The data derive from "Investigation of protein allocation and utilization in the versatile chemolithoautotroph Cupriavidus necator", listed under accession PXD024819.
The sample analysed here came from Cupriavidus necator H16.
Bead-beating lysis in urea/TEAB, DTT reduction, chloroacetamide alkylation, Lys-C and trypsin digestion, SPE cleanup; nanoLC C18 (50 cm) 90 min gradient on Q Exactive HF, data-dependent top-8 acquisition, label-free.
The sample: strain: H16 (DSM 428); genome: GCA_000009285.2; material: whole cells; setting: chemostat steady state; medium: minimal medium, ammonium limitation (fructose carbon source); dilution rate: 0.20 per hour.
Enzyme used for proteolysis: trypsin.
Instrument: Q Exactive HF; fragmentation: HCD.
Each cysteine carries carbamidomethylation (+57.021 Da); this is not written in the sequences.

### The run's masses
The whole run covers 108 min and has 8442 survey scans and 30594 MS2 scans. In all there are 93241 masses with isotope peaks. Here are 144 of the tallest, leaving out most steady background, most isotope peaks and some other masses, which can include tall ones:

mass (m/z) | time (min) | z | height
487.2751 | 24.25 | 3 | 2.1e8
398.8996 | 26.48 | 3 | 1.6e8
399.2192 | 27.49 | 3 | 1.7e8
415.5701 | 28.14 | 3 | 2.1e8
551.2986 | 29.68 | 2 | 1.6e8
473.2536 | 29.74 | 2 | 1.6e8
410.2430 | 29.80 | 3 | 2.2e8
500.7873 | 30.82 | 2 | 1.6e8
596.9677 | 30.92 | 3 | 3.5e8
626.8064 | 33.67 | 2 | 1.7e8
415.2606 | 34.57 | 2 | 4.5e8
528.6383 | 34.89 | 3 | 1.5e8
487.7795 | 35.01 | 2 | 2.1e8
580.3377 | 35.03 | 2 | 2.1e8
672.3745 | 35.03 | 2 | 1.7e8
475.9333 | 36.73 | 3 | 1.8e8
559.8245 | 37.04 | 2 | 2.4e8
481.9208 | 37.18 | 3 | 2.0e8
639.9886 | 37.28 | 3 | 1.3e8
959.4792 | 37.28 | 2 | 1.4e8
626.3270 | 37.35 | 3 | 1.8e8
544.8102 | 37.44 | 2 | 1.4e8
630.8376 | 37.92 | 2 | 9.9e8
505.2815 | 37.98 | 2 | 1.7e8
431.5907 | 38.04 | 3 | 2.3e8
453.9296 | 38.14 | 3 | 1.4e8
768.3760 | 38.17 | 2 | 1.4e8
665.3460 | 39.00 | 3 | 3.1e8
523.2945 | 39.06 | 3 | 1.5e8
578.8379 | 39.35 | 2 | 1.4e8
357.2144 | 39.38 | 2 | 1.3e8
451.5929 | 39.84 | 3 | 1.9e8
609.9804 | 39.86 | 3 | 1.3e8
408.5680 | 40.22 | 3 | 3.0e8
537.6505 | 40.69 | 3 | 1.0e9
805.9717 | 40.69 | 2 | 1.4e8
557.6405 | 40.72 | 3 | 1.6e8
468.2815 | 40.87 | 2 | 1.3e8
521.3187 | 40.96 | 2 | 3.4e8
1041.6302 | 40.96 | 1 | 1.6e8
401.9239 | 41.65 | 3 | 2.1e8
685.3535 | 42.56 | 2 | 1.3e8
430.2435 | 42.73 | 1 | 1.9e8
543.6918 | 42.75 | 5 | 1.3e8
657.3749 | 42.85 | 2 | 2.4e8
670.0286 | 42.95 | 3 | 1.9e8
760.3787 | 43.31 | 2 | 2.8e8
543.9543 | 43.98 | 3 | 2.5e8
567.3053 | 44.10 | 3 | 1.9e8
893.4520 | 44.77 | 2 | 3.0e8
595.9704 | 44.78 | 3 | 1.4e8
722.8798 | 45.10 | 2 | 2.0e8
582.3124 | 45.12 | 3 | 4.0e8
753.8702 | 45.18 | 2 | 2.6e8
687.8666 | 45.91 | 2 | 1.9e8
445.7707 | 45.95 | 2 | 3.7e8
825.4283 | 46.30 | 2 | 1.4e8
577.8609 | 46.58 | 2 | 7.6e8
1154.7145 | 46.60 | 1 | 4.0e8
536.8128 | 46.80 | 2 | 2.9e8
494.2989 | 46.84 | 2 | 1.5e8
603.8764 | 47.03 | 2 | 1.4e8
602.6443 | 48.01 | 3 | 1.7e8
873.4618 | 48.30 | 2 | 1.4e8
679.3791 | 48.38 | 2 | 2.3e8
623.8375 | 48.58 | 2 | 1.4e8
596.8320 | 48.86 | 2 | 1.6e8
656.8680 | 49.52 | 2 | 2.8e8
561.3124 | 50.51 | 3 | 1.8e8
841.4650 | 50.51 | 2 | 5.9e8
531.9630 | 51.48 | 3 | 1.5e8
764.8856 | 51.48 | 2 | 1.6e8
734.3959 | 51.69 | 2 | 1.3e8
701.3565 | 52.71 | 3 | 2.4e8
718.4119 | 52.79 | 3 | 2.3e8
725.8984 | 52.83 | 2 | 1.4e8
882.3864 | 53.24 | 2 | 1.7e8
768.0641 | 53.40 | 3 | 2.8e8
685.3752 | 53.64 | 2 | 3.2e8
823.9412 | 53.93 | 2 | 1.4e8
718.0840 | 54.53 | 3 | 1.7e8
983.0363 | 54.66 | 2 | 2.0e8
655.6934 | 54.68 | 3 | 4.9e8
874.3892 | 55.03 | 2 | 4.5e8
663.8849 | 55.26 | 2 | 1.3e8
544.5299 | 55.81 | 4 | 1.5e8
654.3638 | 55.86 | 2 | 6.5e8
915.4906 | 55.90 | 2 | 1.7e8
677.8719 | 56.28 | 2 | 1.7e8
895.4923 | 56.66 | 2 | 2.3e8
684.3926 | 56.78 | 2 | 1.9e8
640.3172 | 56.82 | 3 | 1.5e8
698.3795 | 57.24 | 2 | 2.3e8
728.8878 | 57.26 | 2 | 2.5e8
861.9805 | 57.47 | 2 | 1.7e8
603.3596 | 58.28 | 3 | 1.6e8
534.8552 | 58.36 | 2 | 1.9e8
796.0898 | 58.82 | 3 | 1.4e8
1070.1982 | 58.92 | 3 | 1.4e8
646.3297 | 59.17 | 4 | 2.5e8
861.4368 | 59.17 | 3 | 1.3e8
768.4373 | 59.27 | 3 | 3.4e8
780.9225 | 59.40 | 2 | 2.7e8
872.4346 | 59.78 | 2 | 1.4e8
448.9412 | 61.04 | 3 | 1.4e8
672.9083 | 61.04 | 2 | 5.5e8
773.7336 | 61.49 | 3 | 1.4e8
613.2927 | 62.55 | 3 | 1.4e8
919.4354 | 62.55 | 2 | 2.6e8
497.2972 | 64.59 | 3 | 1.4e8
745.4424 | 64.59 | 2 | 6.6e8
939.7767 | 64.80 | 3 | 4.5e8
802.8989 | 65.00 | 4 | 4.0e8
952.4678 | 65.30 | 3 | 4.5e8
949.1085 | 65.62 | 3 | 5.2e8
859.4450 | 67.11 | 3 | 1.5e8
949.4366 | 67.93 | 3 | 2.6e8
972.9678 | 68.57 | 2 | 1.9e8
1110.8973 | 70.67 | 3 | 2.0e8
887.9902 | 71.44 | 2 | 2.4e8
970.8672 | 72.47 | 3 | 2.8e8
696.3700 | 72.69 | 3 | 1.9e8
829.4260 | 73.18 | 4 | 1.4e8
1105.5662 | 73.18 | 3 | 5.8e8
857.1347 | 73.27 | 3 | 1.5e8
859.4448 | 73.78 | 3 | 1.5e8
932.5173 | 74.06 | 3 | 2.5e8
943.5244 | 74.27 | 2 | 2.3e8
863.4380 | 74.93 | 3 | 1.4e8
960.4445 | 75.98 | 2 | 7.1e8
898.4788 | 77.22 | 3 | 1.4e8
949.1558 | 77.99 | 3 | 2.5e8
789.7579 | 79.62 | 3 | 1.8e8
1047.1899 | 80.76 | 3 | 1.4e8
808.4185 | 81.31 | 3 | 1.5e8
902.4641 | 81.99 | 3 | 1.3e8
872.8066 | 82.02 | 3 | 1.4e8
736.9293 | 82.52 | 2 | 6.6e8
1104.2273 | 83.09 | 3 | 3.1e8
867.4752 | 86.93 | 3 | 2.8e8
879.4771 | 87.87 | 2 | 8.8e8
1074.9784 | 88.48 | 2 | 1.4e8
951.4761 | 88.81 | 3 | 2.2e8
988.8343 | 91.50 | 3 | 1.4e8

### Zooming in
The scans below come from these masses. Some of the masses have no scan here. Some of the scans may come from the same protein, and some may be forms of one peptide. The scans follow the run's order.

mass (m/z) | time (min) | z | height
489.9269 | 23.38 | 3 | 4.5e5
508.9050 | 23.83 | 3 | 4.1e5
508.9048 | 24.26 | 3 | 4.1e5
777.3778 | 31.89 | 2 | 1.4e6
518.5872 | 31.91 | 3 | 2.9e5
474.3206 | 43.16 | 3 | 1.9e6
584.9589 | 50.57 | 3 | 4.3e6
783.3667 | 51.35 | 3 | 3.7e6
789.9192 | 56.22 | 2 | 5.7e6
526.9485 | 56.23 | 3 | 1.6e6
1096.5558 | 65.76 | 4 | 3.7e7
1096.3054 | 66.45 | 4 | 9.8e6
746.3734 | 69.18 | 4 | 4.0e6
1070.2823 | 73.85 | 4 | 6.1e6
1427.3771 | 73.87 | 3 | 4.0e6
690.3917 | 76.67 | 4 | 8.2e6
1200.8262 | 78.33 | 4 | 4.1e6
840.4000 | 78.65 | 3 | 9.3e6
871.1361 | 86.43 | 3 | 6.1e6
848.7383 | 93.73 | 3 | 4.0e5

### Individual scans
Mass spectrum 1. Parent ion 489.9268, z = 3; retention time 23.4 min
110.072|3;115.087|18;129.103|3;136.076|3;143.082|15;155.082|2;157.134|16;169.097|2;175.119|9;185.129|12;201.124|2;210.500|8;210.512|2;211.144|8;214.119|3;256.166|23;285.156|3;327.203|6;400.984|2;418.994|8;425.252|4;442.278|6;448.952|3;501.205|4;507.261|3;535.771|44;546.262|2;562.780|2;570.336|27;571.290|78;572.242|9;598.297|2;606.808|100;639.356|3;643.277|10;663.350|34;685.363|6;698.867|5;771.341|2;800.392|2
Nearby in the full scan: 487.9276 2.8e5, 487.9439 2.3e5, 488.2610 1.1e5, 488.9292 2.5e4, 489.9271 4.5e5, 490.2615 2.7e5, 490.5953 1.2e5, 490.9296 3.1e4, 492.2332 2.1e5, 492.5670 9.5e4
Best match: AALAAGGRDN(+0.98)GAPGIR
Certainty: about even
Lower-ranked matches: AALAAGGRDN(+0.98)GAPGLR, about even
Mass alone cannot separate the I and L versions.
Annotation (first sequence): 115.087 -> a2, 143.082 -> b2, 155.082 -> internal-PG, 157.134 -> internal-AL-CO, 169.097 -> internal-AP, 175.119 -> y1, 185.129 -> internal-AL, 256.166 -> b3, 327.203 -> b4, 425.252 -> y4-NH3, 442.278 -> y4, 507.261 -> y10++, 535.771 -> y11++, 562.780 -> y12-NH3++, 570.336 -> y6, 571.290 -> y12++, 598.297 -> y13-NH3++, 606.808 -> y13++, 663.350 -> y14++, 685.363 -> y7, 698.867 -> y15++, 800.392 -> y8

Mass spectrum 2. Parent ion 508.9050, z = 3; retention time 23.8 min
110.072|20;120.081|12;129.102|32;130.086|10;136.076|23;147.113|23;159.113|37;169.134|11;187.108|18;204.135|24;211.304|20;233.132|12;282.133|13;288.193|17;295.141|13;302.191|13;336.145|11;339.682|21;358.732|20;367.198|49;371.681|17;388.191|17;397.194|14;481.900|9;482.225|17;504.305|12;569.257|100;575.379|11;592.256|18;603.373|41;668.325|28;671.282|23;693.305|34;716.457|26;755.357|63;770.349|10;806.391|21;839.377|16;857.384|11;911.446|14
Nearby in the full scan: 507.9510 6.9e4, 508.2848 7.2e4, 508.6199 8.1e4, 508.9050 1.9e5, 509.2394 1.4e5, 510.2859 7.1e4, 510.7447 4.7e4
Best match: M(+15.99)IDHTGVSVSDYGK
Certainty: almost certain
Annotation: 110.072 -> immonium H, 129.102 -> y1-H2O, 130.086 -> y1-NH3, 136.076 -> immonium Y, 147.113 -> y1, 187.108 -> y2-NH3, 204.135 -> y2, 233.132 -> a2, 336.145 -> b6++, 367.198 -> y3, 482.225 -> y4, 569.257 -> y5, 668.325 -> y6, 671.282 -> b6, 755.357 -> y7, 770.349 -> b7, 839.377 -> b8-H2O, 857.384 -> b8, 911.446 -> y9

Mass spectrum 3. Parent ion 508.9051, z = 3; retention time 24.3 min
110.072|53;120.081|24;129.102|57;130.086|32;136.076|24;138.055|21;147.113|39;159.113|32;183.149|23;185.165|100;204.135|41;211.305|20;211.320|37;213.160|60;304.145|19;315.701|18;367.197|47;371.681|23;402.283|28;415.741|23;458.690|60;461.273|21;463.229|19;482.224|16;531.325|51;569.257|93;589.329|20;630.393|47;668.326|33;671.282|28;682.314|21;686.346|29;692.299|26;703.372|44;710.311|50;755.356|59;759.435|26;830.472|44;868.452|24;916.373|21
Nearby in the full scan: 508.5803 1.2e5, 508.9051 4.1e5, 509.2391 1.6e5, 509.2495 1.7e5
Same precursor as scan 2 and at about the same time. Recurring here: scan 2's b6, y1, y2, y3, y4, y5, y6 and y7.
Best match: M(+15.99)IDHTGVSVSDYGK
Certainty: almost certain
Annotation: 110.072 -> immonium H, 129.102 -> y1-H2O, 130.086 -> y1-NH3, 136.076 -> immonium Y, 147.113 -> y1, 204.135 -> y2, 367.197 -> y3, 482.224 -> y4, 569.257 -> y5, 668.326 -> y6, 671.282 -> b6, 755.356 -> y7
Probably mixed in: ETHIDNLNQNSLK, 3+, precursor 509.26. Ions: 461.273 -> y4, 589.329 -> y5, 703.372 -> y6, 710.311 -> b6

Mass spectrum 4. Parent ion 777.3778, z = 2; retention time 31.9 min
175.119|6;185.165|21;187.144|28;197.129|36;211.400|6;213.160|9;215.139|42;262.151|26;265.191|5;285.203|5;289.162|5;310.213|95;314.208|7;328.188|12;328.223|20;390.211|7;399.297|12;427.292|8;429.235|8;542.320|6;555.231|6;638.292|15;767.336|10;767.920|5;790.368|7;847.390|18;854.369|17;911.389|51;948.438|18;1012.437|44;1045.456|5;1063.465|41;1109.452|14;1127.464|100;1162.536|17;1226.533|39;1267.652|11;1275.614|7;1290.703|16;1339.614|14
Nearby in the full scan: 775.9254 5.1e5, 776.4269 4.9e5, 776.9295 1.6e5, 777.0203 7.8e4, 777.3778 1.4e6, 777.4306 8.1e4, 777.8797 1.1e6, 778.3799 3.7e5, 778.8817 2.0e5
Best match: ITLVDTGSETM(+15.99)TGGR
Certainty: almost certain
Annotation: 175.119 -> y1, 185.165 -> internal-LV-CO, 187.144 -> a2, 197.129 -> b2-H2O, 213.160 -> internal-LV, 215.139 -> b2, 289.162 -> y3, 310.213 -> b3-H2O, 314.208 -> internal-TLV, 328.188 -> internal-LVD, 328.223 -> b3, 390.211 -> y4, 399.297 -> a4, 427.292 -> b4, 429.235 -> internal-TLVD, 542.320 -> b5, 555.231 -> y11-H2O++, 638.292 -> y6, 767.336 -> y7, 790.368 -> y8-CH4SO, 847.390 -> y9-CH4SO, 854.369 -> y8, 911.389 -> y9, 948.438 -> y10-CH4SO, 1012.437 -> y10, 1063.465 -> y11-CH4SO, 1109.452 -> y11-H2O, 1127.464 -> y11, 1162.536 -> y12-CH4SO, 1226.533 -> y12, 1275.614 -> y13-CH4SO, 1339.614 -> y13

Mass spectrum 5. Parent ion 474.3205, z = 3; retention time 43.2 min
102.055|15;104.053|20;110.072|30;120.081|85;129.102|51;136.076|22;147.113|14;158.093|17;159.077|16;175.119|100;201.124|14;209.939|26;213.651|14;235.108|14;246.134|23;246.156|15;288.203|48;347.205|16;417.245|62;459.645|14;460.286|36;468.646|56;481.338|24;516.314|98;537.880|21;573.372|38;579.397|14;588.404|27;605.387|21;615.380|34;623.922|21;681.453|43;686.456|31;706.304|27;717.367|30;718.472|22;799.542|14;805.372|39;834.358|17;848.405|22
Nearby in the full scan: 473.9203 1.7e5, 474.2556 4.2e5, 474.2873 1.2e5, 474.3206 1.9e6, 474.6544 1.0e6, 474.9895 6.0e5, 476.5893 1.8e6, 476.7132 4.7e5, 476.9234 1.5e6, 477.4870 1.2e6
Best match: RLRPVILLLTAR
Certainty: almost certain
Annotation: 158.093 -> y1-NH3, 175.119 -> y1, 213.651 -> b3++, 246.156 -> y2, 347.205 -> y3, 460.286 -> y4, 468.646 -> p-NH3+++, 481.338 -> b8++, 537.880 -> b9++, 573.372 -> y5, 579.397 -> b10-H2O++, 588.404 -> b10++, 605.387 -> b5-NH3, 623.922 -> b11++, 686.456 -> y6, 718.472 -> b6-NH3, 799.542 -> y7

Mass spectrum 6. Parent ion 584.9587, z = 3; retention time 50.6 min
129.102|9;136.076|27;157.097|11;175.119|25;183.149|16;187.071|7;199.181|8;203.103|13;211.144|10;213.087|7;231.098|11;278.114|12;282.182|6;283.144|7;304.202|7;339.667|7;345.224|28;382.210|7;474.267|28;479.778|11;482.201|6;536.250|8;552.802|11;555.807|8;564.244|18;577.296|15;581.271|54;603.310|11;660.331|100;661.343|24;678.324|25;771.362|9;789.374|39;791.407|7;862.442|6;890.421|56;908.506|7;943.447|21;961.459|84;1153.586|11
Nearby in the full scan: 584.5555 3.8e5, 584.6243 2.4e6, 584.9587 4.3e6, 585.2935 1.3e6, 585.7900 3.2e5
Best match: unidentified

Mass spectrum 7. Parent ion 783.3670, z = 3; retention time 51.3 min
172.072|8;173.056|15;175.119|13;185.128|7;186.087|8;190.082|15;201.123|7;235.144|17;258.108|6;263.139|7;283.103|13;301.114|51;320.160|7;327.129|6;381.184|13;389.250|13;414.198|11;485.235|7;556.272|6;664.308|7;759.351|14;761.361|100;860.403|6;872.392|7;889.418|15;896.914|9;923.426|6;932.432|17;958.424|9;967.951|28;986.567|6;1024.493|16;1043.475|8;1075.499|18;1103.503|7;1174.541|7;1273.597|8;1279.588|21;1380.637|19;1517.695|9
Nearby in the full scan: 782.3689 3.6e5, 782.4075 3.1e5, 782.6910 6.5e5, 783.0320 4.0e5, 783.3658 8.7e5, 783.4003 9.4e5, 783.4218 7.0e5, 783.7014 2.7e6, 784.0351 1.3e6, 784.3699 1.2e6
Best match: DGQLAAFQHTGFWQPCDTLR
Certainty: almost certain
Annotation: 173.056 -> b2, 175.119 -> y1, 185.128 -> internal-LA, 186.087 -> internal-GQ, 283.103 -> b3-H2O, 301.114 -> b3, 381.184 -> y6++, 389.250 -> y3, 414.198 -> b4, 485.235 -> b5, 556.272 -> b6, 664.308 -> y5, 759.351 -> y12++, 761.361 -> y6, 872.392 -> y7-NH3, 889.418 -> y7, 896.914 -> y14++, 923.426 -> y15-H2O++, 932.432 -> y15++, 967.951 -> y16++, 1024.493 -> y17++, 1075.499 -> y8, 1174.541 -> p++, 1273.597 -> b12, 1279.588 -> y10, 1380.637 -> y11, 1517.695 -> y12

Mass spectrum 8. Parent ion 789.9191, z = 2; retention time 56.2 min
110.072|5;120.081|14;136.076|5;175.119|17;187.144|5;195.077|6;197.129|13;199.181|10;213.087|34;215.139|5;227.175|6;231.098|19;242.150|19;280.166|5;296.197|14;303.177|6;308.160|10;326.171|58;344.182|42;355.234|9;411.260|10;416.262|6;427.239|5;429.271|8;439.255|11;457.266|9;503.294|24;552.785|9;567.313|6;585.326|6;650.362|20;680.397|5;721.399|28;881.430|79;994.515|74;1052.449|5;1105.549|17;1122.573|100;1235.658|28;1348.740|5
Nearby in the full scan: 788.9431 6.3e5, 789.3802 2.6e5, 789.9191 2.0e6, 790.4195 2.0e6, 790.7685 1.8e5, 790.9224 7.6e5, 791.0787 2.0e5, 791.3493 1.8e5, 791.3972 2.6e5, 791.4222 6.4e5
Best match: ETLIQLCAFSLQR
Certainty: almost certain
Annotation: 120.081 -> immonium F, 175.119 -> y1, 187.144 -> internal-TL-CO, 197.129 -> internal-TL-H2O, 199.181 -> internal-LI-CO, 213.087 -> b2-H2O, 215.139 -> internal-TL, 227.175 -> internal-LI, 231.098 -> b2, 242.150 -> internal-IQ, 303.177 -> y2, 326.171 -> b3-H2O, 344.182 -> b3, 355.234 -> internal-LIQ, 416.262 -> y3, 429.271 -> a4, 439.255 -> b4-H2O, 457.266 -> b4, 503.294 -> y4, 552.785 -> y9-H2O++, 567.313 -> b5-H2O, 585.326 -> b5, 650.362 -> y5, 680.397 -> b6-H2O, 721.399 -> y6, 881.430 -> y7, 994.515 -> y8, 1105.549 -> y9-NH3, 1122.573 -> y9, 1235.658 -> y10, 1348.740 -> y11

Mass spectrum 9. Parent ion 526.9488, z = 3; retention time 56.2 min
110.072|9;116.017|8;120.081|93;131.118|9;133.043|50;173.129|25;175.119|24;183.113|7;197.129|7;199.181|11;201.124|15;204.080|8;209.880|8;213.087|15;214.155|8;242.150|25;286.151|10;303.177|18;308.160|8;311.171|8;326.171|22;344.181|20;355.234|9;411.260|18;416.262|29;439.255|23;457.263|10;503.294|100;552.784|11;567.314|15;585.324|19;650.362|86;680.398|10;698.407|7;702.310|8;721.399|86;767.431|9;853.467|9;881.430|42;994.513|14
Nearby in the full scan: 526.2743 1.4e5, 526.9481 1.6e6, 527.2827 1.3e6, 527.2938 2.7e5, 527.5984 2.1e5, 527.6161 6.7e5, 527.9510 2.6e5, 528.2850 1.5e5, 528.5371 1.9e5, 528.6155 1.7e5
Same neutral mass as scan 8, in a different charge state and at about the same time. Shared peaks include that scan's y1, y2, y3, y4, y5, y6, y7 and y8.
Best match: ETLIQLCAFSLQR
Certainty: almost certain
Annotation: 120.081 -> immonium F, 133.043 -> immonium C(cam), 173.129 -> internal-SL-CO, 175.119 -> y1, 183.113 -> internal-SL-H2O, 201.124 -> internal-SL, 213.087 -> b2-H2O, 214.155 -> internal-IQ-CO, 242.150 -> internal-IQ, 286.151 -> y2-NH3, 303.177 -> y2, 326.171 -> b3-H2O, 344.181 -> b3, 355.234 -> internal-LIQ, 416.262 -> y3, 439.255 -> b4-H2O, 457.263 -> b4, 503.294 -> y4, 552.784 -> y9-H2O++, 567.314 -> b5-H2O, 585.324 -> b5, 650.362 -> y5, 680.398 -> b6-H2O, 698.407 -> b6, 721.399 -> y6, 881.430 -> y7, 994.513 -> y8

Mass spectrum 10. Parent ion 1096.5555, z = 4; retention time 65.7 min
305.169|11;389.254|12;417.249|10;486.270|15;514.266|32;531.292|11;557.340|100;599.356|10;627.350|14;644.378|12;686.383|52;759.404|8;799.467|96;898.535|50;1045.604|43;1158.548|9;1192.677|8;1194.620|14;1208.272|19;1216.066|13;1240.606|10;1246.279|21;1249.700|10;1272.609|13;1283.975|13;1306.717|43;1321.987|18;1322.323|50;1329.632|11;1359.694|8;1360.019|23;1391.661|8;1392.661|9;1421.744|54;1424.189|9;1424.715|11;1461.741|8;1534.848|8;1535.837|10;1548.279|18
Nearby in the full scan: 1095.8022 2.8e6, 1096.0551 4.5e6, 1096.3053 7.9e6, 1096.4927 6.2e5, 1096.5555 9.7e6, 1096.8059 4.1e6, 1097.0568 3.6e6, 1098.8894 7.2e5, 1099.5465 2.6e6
Best match: FGVLNLDANQNVSSFEEKPRDEIGW(+3.99)INGGFFVLEPSVVR
Certainty: less likely
Annotation: 389.254 -> a4, 417.249 -> b4, 514.266 -> b5-NH3, 531.292 -> b5, 557.340 -> y5, 627.350 -> b6-NH3, 644.378 -> b6, 686.383 -> y6, 759.404 -> b7, 799.467 -> y7, 898.535 -> y8, 1045.604 -> y9, 1192.677 -> y10, 1249.700 -> y11, 1306.717 -> y12, 1461.741 -> p+++

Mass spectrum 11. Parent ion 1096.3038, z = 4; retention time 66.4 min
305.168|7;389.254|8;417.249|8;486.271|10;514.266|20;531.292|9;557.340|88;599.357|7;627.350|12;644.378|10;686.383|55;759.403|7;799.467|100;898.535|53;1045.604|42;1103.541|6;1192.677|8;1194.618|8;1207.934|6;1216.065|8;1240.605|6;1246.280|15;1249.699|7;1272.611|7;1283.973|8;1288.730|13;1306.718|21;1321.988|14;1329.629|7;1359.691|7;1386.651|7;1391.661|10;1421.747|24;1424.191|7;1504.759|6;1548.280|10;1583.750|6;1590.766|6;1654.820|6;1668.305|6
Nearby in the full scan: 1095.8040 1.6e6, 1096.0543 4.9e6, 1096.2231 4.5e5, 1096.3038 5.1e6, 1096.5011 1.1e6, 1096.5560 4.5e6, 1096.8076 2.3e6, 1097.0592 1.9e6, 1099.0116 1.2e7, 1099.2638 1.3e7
Best match: FGVLNLDANQNVSSFEEKPRDEIGWIN(+0.98)GGFFVLEPSVVR selected as M+2
Certainty: highly likely
Annotation: 389.254 -> a4, 417.249 -> b4, 514.266 -> b5-NH3, 531.292 -> b5, 557.340 -> y5, 627.350 -> b6-NH3, 644.378 -> b6, 686.383 -> y6, 759.403 -> b7, 799.467 -> y7, 898.535 -> y8, 1045.604 -> y9, 1192.677 -> y10, 1194.618 -> y21++, 1207.934 -> y32+++, 1246.280 -> y33+++, 1249.699 -> y11, 1283.973 -> y34+++, 1306.718 -> y12, 1321.988 -> y35+++, 1359.691 -> y36+++, 1421.747 -> y13, 1504.759 -> y26++, 1548.280 -> y27++, 1654.820 -> y29++, 1668.305 -> b30++

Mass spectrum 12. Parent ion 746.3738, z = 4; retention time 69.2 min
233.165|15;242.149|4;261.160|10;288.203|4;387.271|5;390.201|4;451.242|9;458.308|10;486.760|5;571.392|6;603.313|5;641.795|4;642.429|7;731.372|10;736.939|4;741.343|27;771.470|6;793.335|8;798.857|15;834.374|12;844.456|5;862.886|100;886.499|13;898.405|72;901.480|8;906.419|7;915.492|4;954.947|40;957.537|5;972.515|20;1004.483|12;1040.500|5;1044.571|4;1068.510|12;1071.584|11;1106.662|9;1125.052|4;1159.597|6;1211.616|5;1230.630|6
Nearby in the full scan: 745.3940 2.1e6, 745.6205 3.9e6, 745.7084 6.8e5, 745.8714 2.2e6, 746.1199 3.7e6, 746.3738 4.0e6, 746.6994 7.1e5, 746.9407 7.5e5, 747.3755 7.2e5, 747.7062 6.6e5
Best match: LFEAAAQLGAVLAGADAQMEEAAAEYGRR selected as M+3
Certainty: almost certain
Annotation: 233.165 -> a2, 242.149 -> internal-QL, 261.160 -> b2, 390.201 -> b3, 603.313 -> b6, 641.795 -> y11++, 731.372 -> b7, 741.343 -> y13++, 798.857 -> y14++, 834.374 -> y15++, 844.456 -> b8, 862.886 -> y16++, 898.405 -> y17++, 901.480 -> b9, 954.947 -> y18++, 972.515 -> b10, 1004.483 -> y19++, 1068.510 -> y21++, 1071.584 -> b11, 1125.052 -> y22++

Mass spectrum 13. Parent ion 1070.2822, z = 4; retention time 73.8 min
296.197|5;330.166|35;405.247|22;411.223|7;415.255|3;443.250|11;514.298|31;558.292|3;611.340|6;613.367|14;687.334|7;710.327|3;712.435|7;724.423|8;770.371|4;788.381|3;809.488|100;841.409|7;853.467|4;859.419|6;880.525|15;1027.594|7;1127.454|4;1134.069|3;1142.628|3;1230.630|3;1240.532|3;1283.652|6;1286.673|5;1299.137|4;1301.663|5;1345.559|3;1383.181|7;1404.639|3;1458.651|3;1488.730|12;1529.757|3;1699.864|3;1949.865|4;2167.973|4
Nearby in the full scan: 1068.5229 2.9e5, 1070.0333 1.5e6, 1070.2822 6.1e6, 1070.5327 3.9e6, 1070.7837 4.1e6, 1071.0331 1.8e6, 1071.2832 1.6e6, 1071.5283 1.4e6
Best match: SELLPAIEFETAPNPACAVIWMHGLGADGSDFAPVVPELR selected as M+1
Certainty: almost certain
Annotation: 296.197 -> internal-PVV, 330.166 -> b3, 405.247 -> y7++, 411.223 -> internal-PAIE, 415.255 -> a4, 443.250 -> b4, 514.298 -> y4, 558.292 -> internal-PAIEF, 611.340 -> b6, 613.367 -> y5, 687.334 -> internal-PAIEFE, 712.435 -> y6, 724.423 -> b7, 809.488 -> y7, 853.467 -> b8, 880.525 -> y8, 1027.594 -> y9, 1134.069 -> y21++, 1142.628 -> y10, 1230.630 -> b11, 1283.652 -> b12-H2O, 1286.673 -> y12, 1299.137 -> y24++, 1301.663 -> b12, 1383.181 -> y26++, 1488.730 -> y28++, 1529.757 -> y15, 1699.864 -> y17

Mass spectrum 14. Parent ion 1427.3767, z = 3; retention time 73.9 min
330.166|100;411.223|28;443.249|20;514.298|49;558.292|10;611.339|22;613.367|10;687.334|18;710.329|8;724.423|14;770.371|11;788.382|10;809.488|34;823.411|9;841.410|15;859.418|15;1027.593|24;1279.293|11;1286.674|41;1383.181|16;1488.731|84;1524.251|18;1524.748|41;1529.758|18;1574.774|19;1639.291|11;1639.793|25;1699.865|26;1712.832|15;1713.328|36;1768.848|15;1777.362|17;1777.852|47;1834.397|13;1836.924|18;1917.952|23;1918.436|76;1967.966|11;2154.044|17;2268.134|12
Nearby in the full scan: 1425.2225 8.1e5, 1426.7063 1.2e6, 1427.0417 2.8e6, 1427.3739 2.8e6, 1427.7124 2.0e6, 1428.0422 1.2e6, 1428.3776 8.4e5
Best match: SELLPAIEFETAPNPACAVIWMHGLGADGSDFAPVVPELR selected as M+3
Certainty: almost certain
Annotation: 330.166 -> b3, 411.223 -> internal-PAIE, 443.249 -> b4, 514.298 -> y4, 558.292 -> internal-PAIEF, 611.339 -> b6, 613.367 -> y5, 687.334 -> internal-PAIEFE, 724.423 -> b7, 809.488 -> y7, 1027.593 -> y9, 1286.674 -> y12, 1383.181 -> y26++, 1488.731 -> y28++, 1524.251 -> y29++, 1524.748 -> y29++ isotope, 1529.758 -> y15, 1574.774 -> y30++, 1639.291 -> y31++, 1639.793 -> y31++ isotope, 1699.865 -> y17, 1712.832 -> y32++, 1713.328 -> y32++ isotope, 1768.848 -> y33-NH3++, 1777.362 -> y33++, 1777.852 -> y33++ isotope, 1836.924 -> y18, 1967.966 -> y19, 2154.044 -> y20

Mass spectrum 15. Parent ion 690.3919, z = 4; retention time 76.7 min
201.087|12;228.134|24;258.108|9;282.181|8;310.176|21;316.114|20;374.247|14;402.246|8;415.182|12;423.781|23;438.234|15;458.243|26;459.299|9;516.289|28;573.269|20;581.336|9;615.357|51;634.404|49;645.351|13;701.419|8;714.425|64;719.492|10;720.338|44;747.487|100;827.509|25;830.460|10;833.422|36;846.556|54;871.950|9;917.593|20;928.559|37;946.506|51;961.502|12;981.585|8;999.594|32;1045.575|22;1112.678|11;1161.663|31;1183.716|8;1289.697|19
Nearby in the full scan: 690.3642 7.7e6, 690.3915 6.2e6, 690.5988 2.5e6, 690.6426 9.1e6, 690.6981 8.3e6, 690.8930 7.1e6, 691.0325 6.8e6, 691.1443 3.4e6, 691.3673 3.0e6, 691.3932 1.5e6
Best match: unknown

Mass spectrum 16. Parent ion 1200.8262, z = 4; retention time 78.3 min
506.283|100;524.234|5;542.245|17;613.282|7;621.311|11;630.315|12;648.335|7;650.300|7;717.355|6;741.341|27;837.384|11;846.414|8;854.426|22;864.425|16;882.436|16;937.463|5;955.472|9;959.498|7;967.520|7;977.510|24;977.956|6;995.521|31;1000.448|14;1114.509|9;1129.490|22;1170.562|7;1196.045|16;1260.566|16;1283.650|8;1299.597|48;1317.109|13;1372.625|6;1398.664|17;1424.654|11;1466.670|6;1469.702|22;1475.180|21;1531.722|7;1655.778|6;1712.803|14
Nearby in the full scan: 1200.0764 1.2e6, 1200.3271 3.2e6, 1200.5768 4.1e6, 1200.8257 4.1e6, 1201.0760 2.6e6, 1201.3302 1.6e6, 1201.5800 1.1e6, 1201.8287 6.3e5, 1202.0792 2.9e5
Best match: unassigned

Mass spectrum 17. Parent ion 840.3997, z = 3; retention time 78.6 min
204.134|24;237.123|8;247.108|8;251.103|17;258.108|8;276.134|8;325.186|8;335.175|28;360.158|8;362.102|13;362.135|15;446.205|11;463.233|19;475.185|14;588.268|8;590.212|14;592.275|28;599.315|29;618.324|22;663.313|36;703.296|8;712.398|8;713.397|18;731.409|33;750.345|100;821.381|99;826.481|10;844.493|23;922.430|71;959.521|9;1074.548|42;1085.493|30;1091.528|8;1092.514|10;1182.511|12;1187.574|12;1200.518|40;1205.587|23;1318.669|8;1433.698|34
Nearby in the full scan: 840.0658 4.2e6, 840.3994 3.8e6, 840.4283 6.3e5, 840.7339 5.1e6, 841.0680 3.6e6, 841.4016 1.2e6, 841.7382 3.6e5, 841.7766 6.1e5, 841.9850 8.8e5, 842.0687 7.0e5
Best match: IGTAFQLIDDMLDYTASAEQMGK selected as M+1
Certainty: almost certain
Annotation: 204.134 -> y2, 258.108 -> internal-EQ, 276.134 -> internal-FQ, 325.186 -> b4-H2O, 335.175 -> y3, 360.158 -> internal-DML, 362.102 -> internal-DDM, 446.205 -> y4-NH3, 463.233 -> y4, 475.185 -> internal-IDDM, 592.275 -> y5, 618.324 -> b6, 663.313 -> y6, 713.397 -> b7-H2O, 731.409 -> b7, 750.345 -> y7, 821.381 -> y8, 826.481 -> b8-H2O, 844.493 -> b8, 922.430 -> y9, 959.521 -> b9, 1074.548 -> b10, 1085.493 -> y10, 1182.511 -> y11-H2O, 1187.574 -> b11-H2O, 1200.518 -> y11, 1205.587 -> b11, 1318.669 -> b12, 1433.698 -> b13

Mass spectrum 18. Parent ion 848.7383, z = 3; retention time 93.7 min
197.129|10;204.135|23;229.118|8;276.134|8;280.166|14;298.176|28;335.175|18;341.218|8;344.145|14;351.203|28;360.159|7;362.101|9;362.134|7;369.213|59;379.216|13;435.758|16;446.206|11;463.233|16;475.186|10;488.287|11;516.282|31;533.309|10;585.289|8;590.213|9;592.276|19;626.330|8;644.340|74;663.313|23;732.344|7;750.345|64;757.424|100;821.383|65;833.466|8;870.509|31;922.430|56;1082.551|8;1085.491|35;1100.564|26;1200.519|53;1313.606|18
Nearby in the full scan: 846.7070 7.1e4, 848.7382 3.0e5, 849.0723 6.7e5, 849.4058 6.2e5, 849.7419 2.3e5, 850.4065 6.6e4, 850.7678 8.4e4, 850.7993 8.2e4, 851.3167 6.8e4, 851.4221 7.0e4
Best match: (+26.02)-IGTAFQLIDDMLDYTASAEQMGK
Certainty: highly likely
Annotation: 197.129 -> b2, 204.135 -> y2, 229.118 -> internal-ID, 276.134 -> internal-FQ, 280.166 -> b3-H2O, 298.176 -> b3, 335.175 -> y3, 341.218 -> a4, 344.145 -> internal-IDD, 351.203 -> b4-H2O, 360.159 -> internal-DML, 362.101 -> internal-DDM, 369.213 -> b4, 446.206 -> y4-NH3, 463.233 -> y4, 475.186 -> internal-IDDM, 488.287 -> a5, 516.282 -> b5, 592.276 -> y5, 626.330 -> b6-H2O, 644.340 -> b6, 663.313 -> y6, 750.345 -> y7, 757.424 -> b7, 821.383 -> y8, 870.509 -> b8, 922.430 -> y9, 1082.551 -> b10-H2O, 1085.491 -> y10, 1100.564 -> b10, 1200.519 -> y11, 1313.606 -> y12

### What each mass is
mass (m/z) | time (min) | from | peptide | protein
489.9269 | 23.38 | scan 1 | AALAAGGRDN(+0.98)GAPGIR (I or L uncertain) | Lactoylglutathione lyase or related lyase (Q0KFG3)
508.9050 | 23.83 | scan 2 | M(+15.99)IDHTGVSVSDYGK | Lactoylglutathione lyase or related lyase (Q0KFG3)
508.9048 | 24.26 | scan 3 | M(+15.99)IDHTGVSVSDYGK | Lactoylglutathione lyase or related lyase (Q0KFG3)
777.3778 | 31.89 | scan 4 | ITLVDTGSETM(+15.99)TGGR | rfbF
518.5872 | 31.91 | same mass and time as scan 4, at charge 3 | ITLVDTGSETM(+15.99)TGGR | rfbF
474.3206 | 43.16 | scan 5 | RLRPVILLLTAR | grcC
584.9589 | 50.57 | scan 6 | no label | -
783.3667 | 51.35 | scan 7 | DGQLAAFQHTGFWQPCDTLR | rfbF
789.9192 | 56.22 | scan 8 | ETLIQLCAFSLQR | grcC
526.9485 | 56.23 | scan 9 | ETLIQLCAFSLQR | grcC
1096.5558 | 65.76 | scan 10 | FGVLNLDANQNVSSFEEKPRDEIGW(+3.99)INGGFFVLEPSVVR (only a guess) | rfbF, if the peptide is right
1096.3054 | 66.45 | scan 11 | FGVLNLDANQNVSSFEEKPRDEIGWIN(+0.98)GGFFVLEPSVVR selected as M+2 | rfbF
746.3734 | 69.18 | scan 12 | LFEAAAQLGAVLAGADAQMEEAAAEYGRR selected as M+3 | grcC
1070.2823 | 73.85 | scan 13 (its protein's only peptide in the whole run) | SELLPAIEFETAPNPACAVIWMHGLGADGSDFAPVVPELR selected as M+1 | Alpha/beta hydrolase (Q0K228) (rests on one peptide)
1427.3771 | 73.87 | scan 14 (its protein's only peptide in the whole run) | SELLPAIEFETAPNPACAVIWMHGLGADGSDFAPVVPELR selected as M+3 | Alpha/beta hydrolase (Q0K228) (rests on one peptide)
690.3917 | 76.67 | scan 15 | no label | -
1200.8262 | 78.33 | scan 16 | no label | -
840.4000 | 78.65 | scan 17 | IGTAFQLIDDMLDYTASAEQMGK selected as M+1 | grcC
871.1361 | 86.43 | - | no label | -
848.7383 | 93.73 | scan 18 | (+26.02)-IGTAFQLIDDMLDYTASAEQMGK | grcC

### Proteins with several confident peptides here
- Scans 1, 2 and 3: 2 peptides of Lactoylglutathione lyase or related lyase (H16_A0106, Q0KFG3). These scans cover residues 1-14 and 85-100 of its 128 residues.
- Scans 4, 7 and 11: 3 peptides of Glucose-1-phosphate cytidylyltransferase (rfbF, Q0K7Q2). These scans cover residues 95-109, 160-198 and 218-237 of its 257 residues. Scan 10 may belong here too.
- Scans 5, 8, 9, 12, 17 and 18: 4 peptides of Octaprenyl diphosphate synthase (grcC, Q0K6P3). These scans cover residues 52-63, 180-231 and 314-326 of its 328 residues.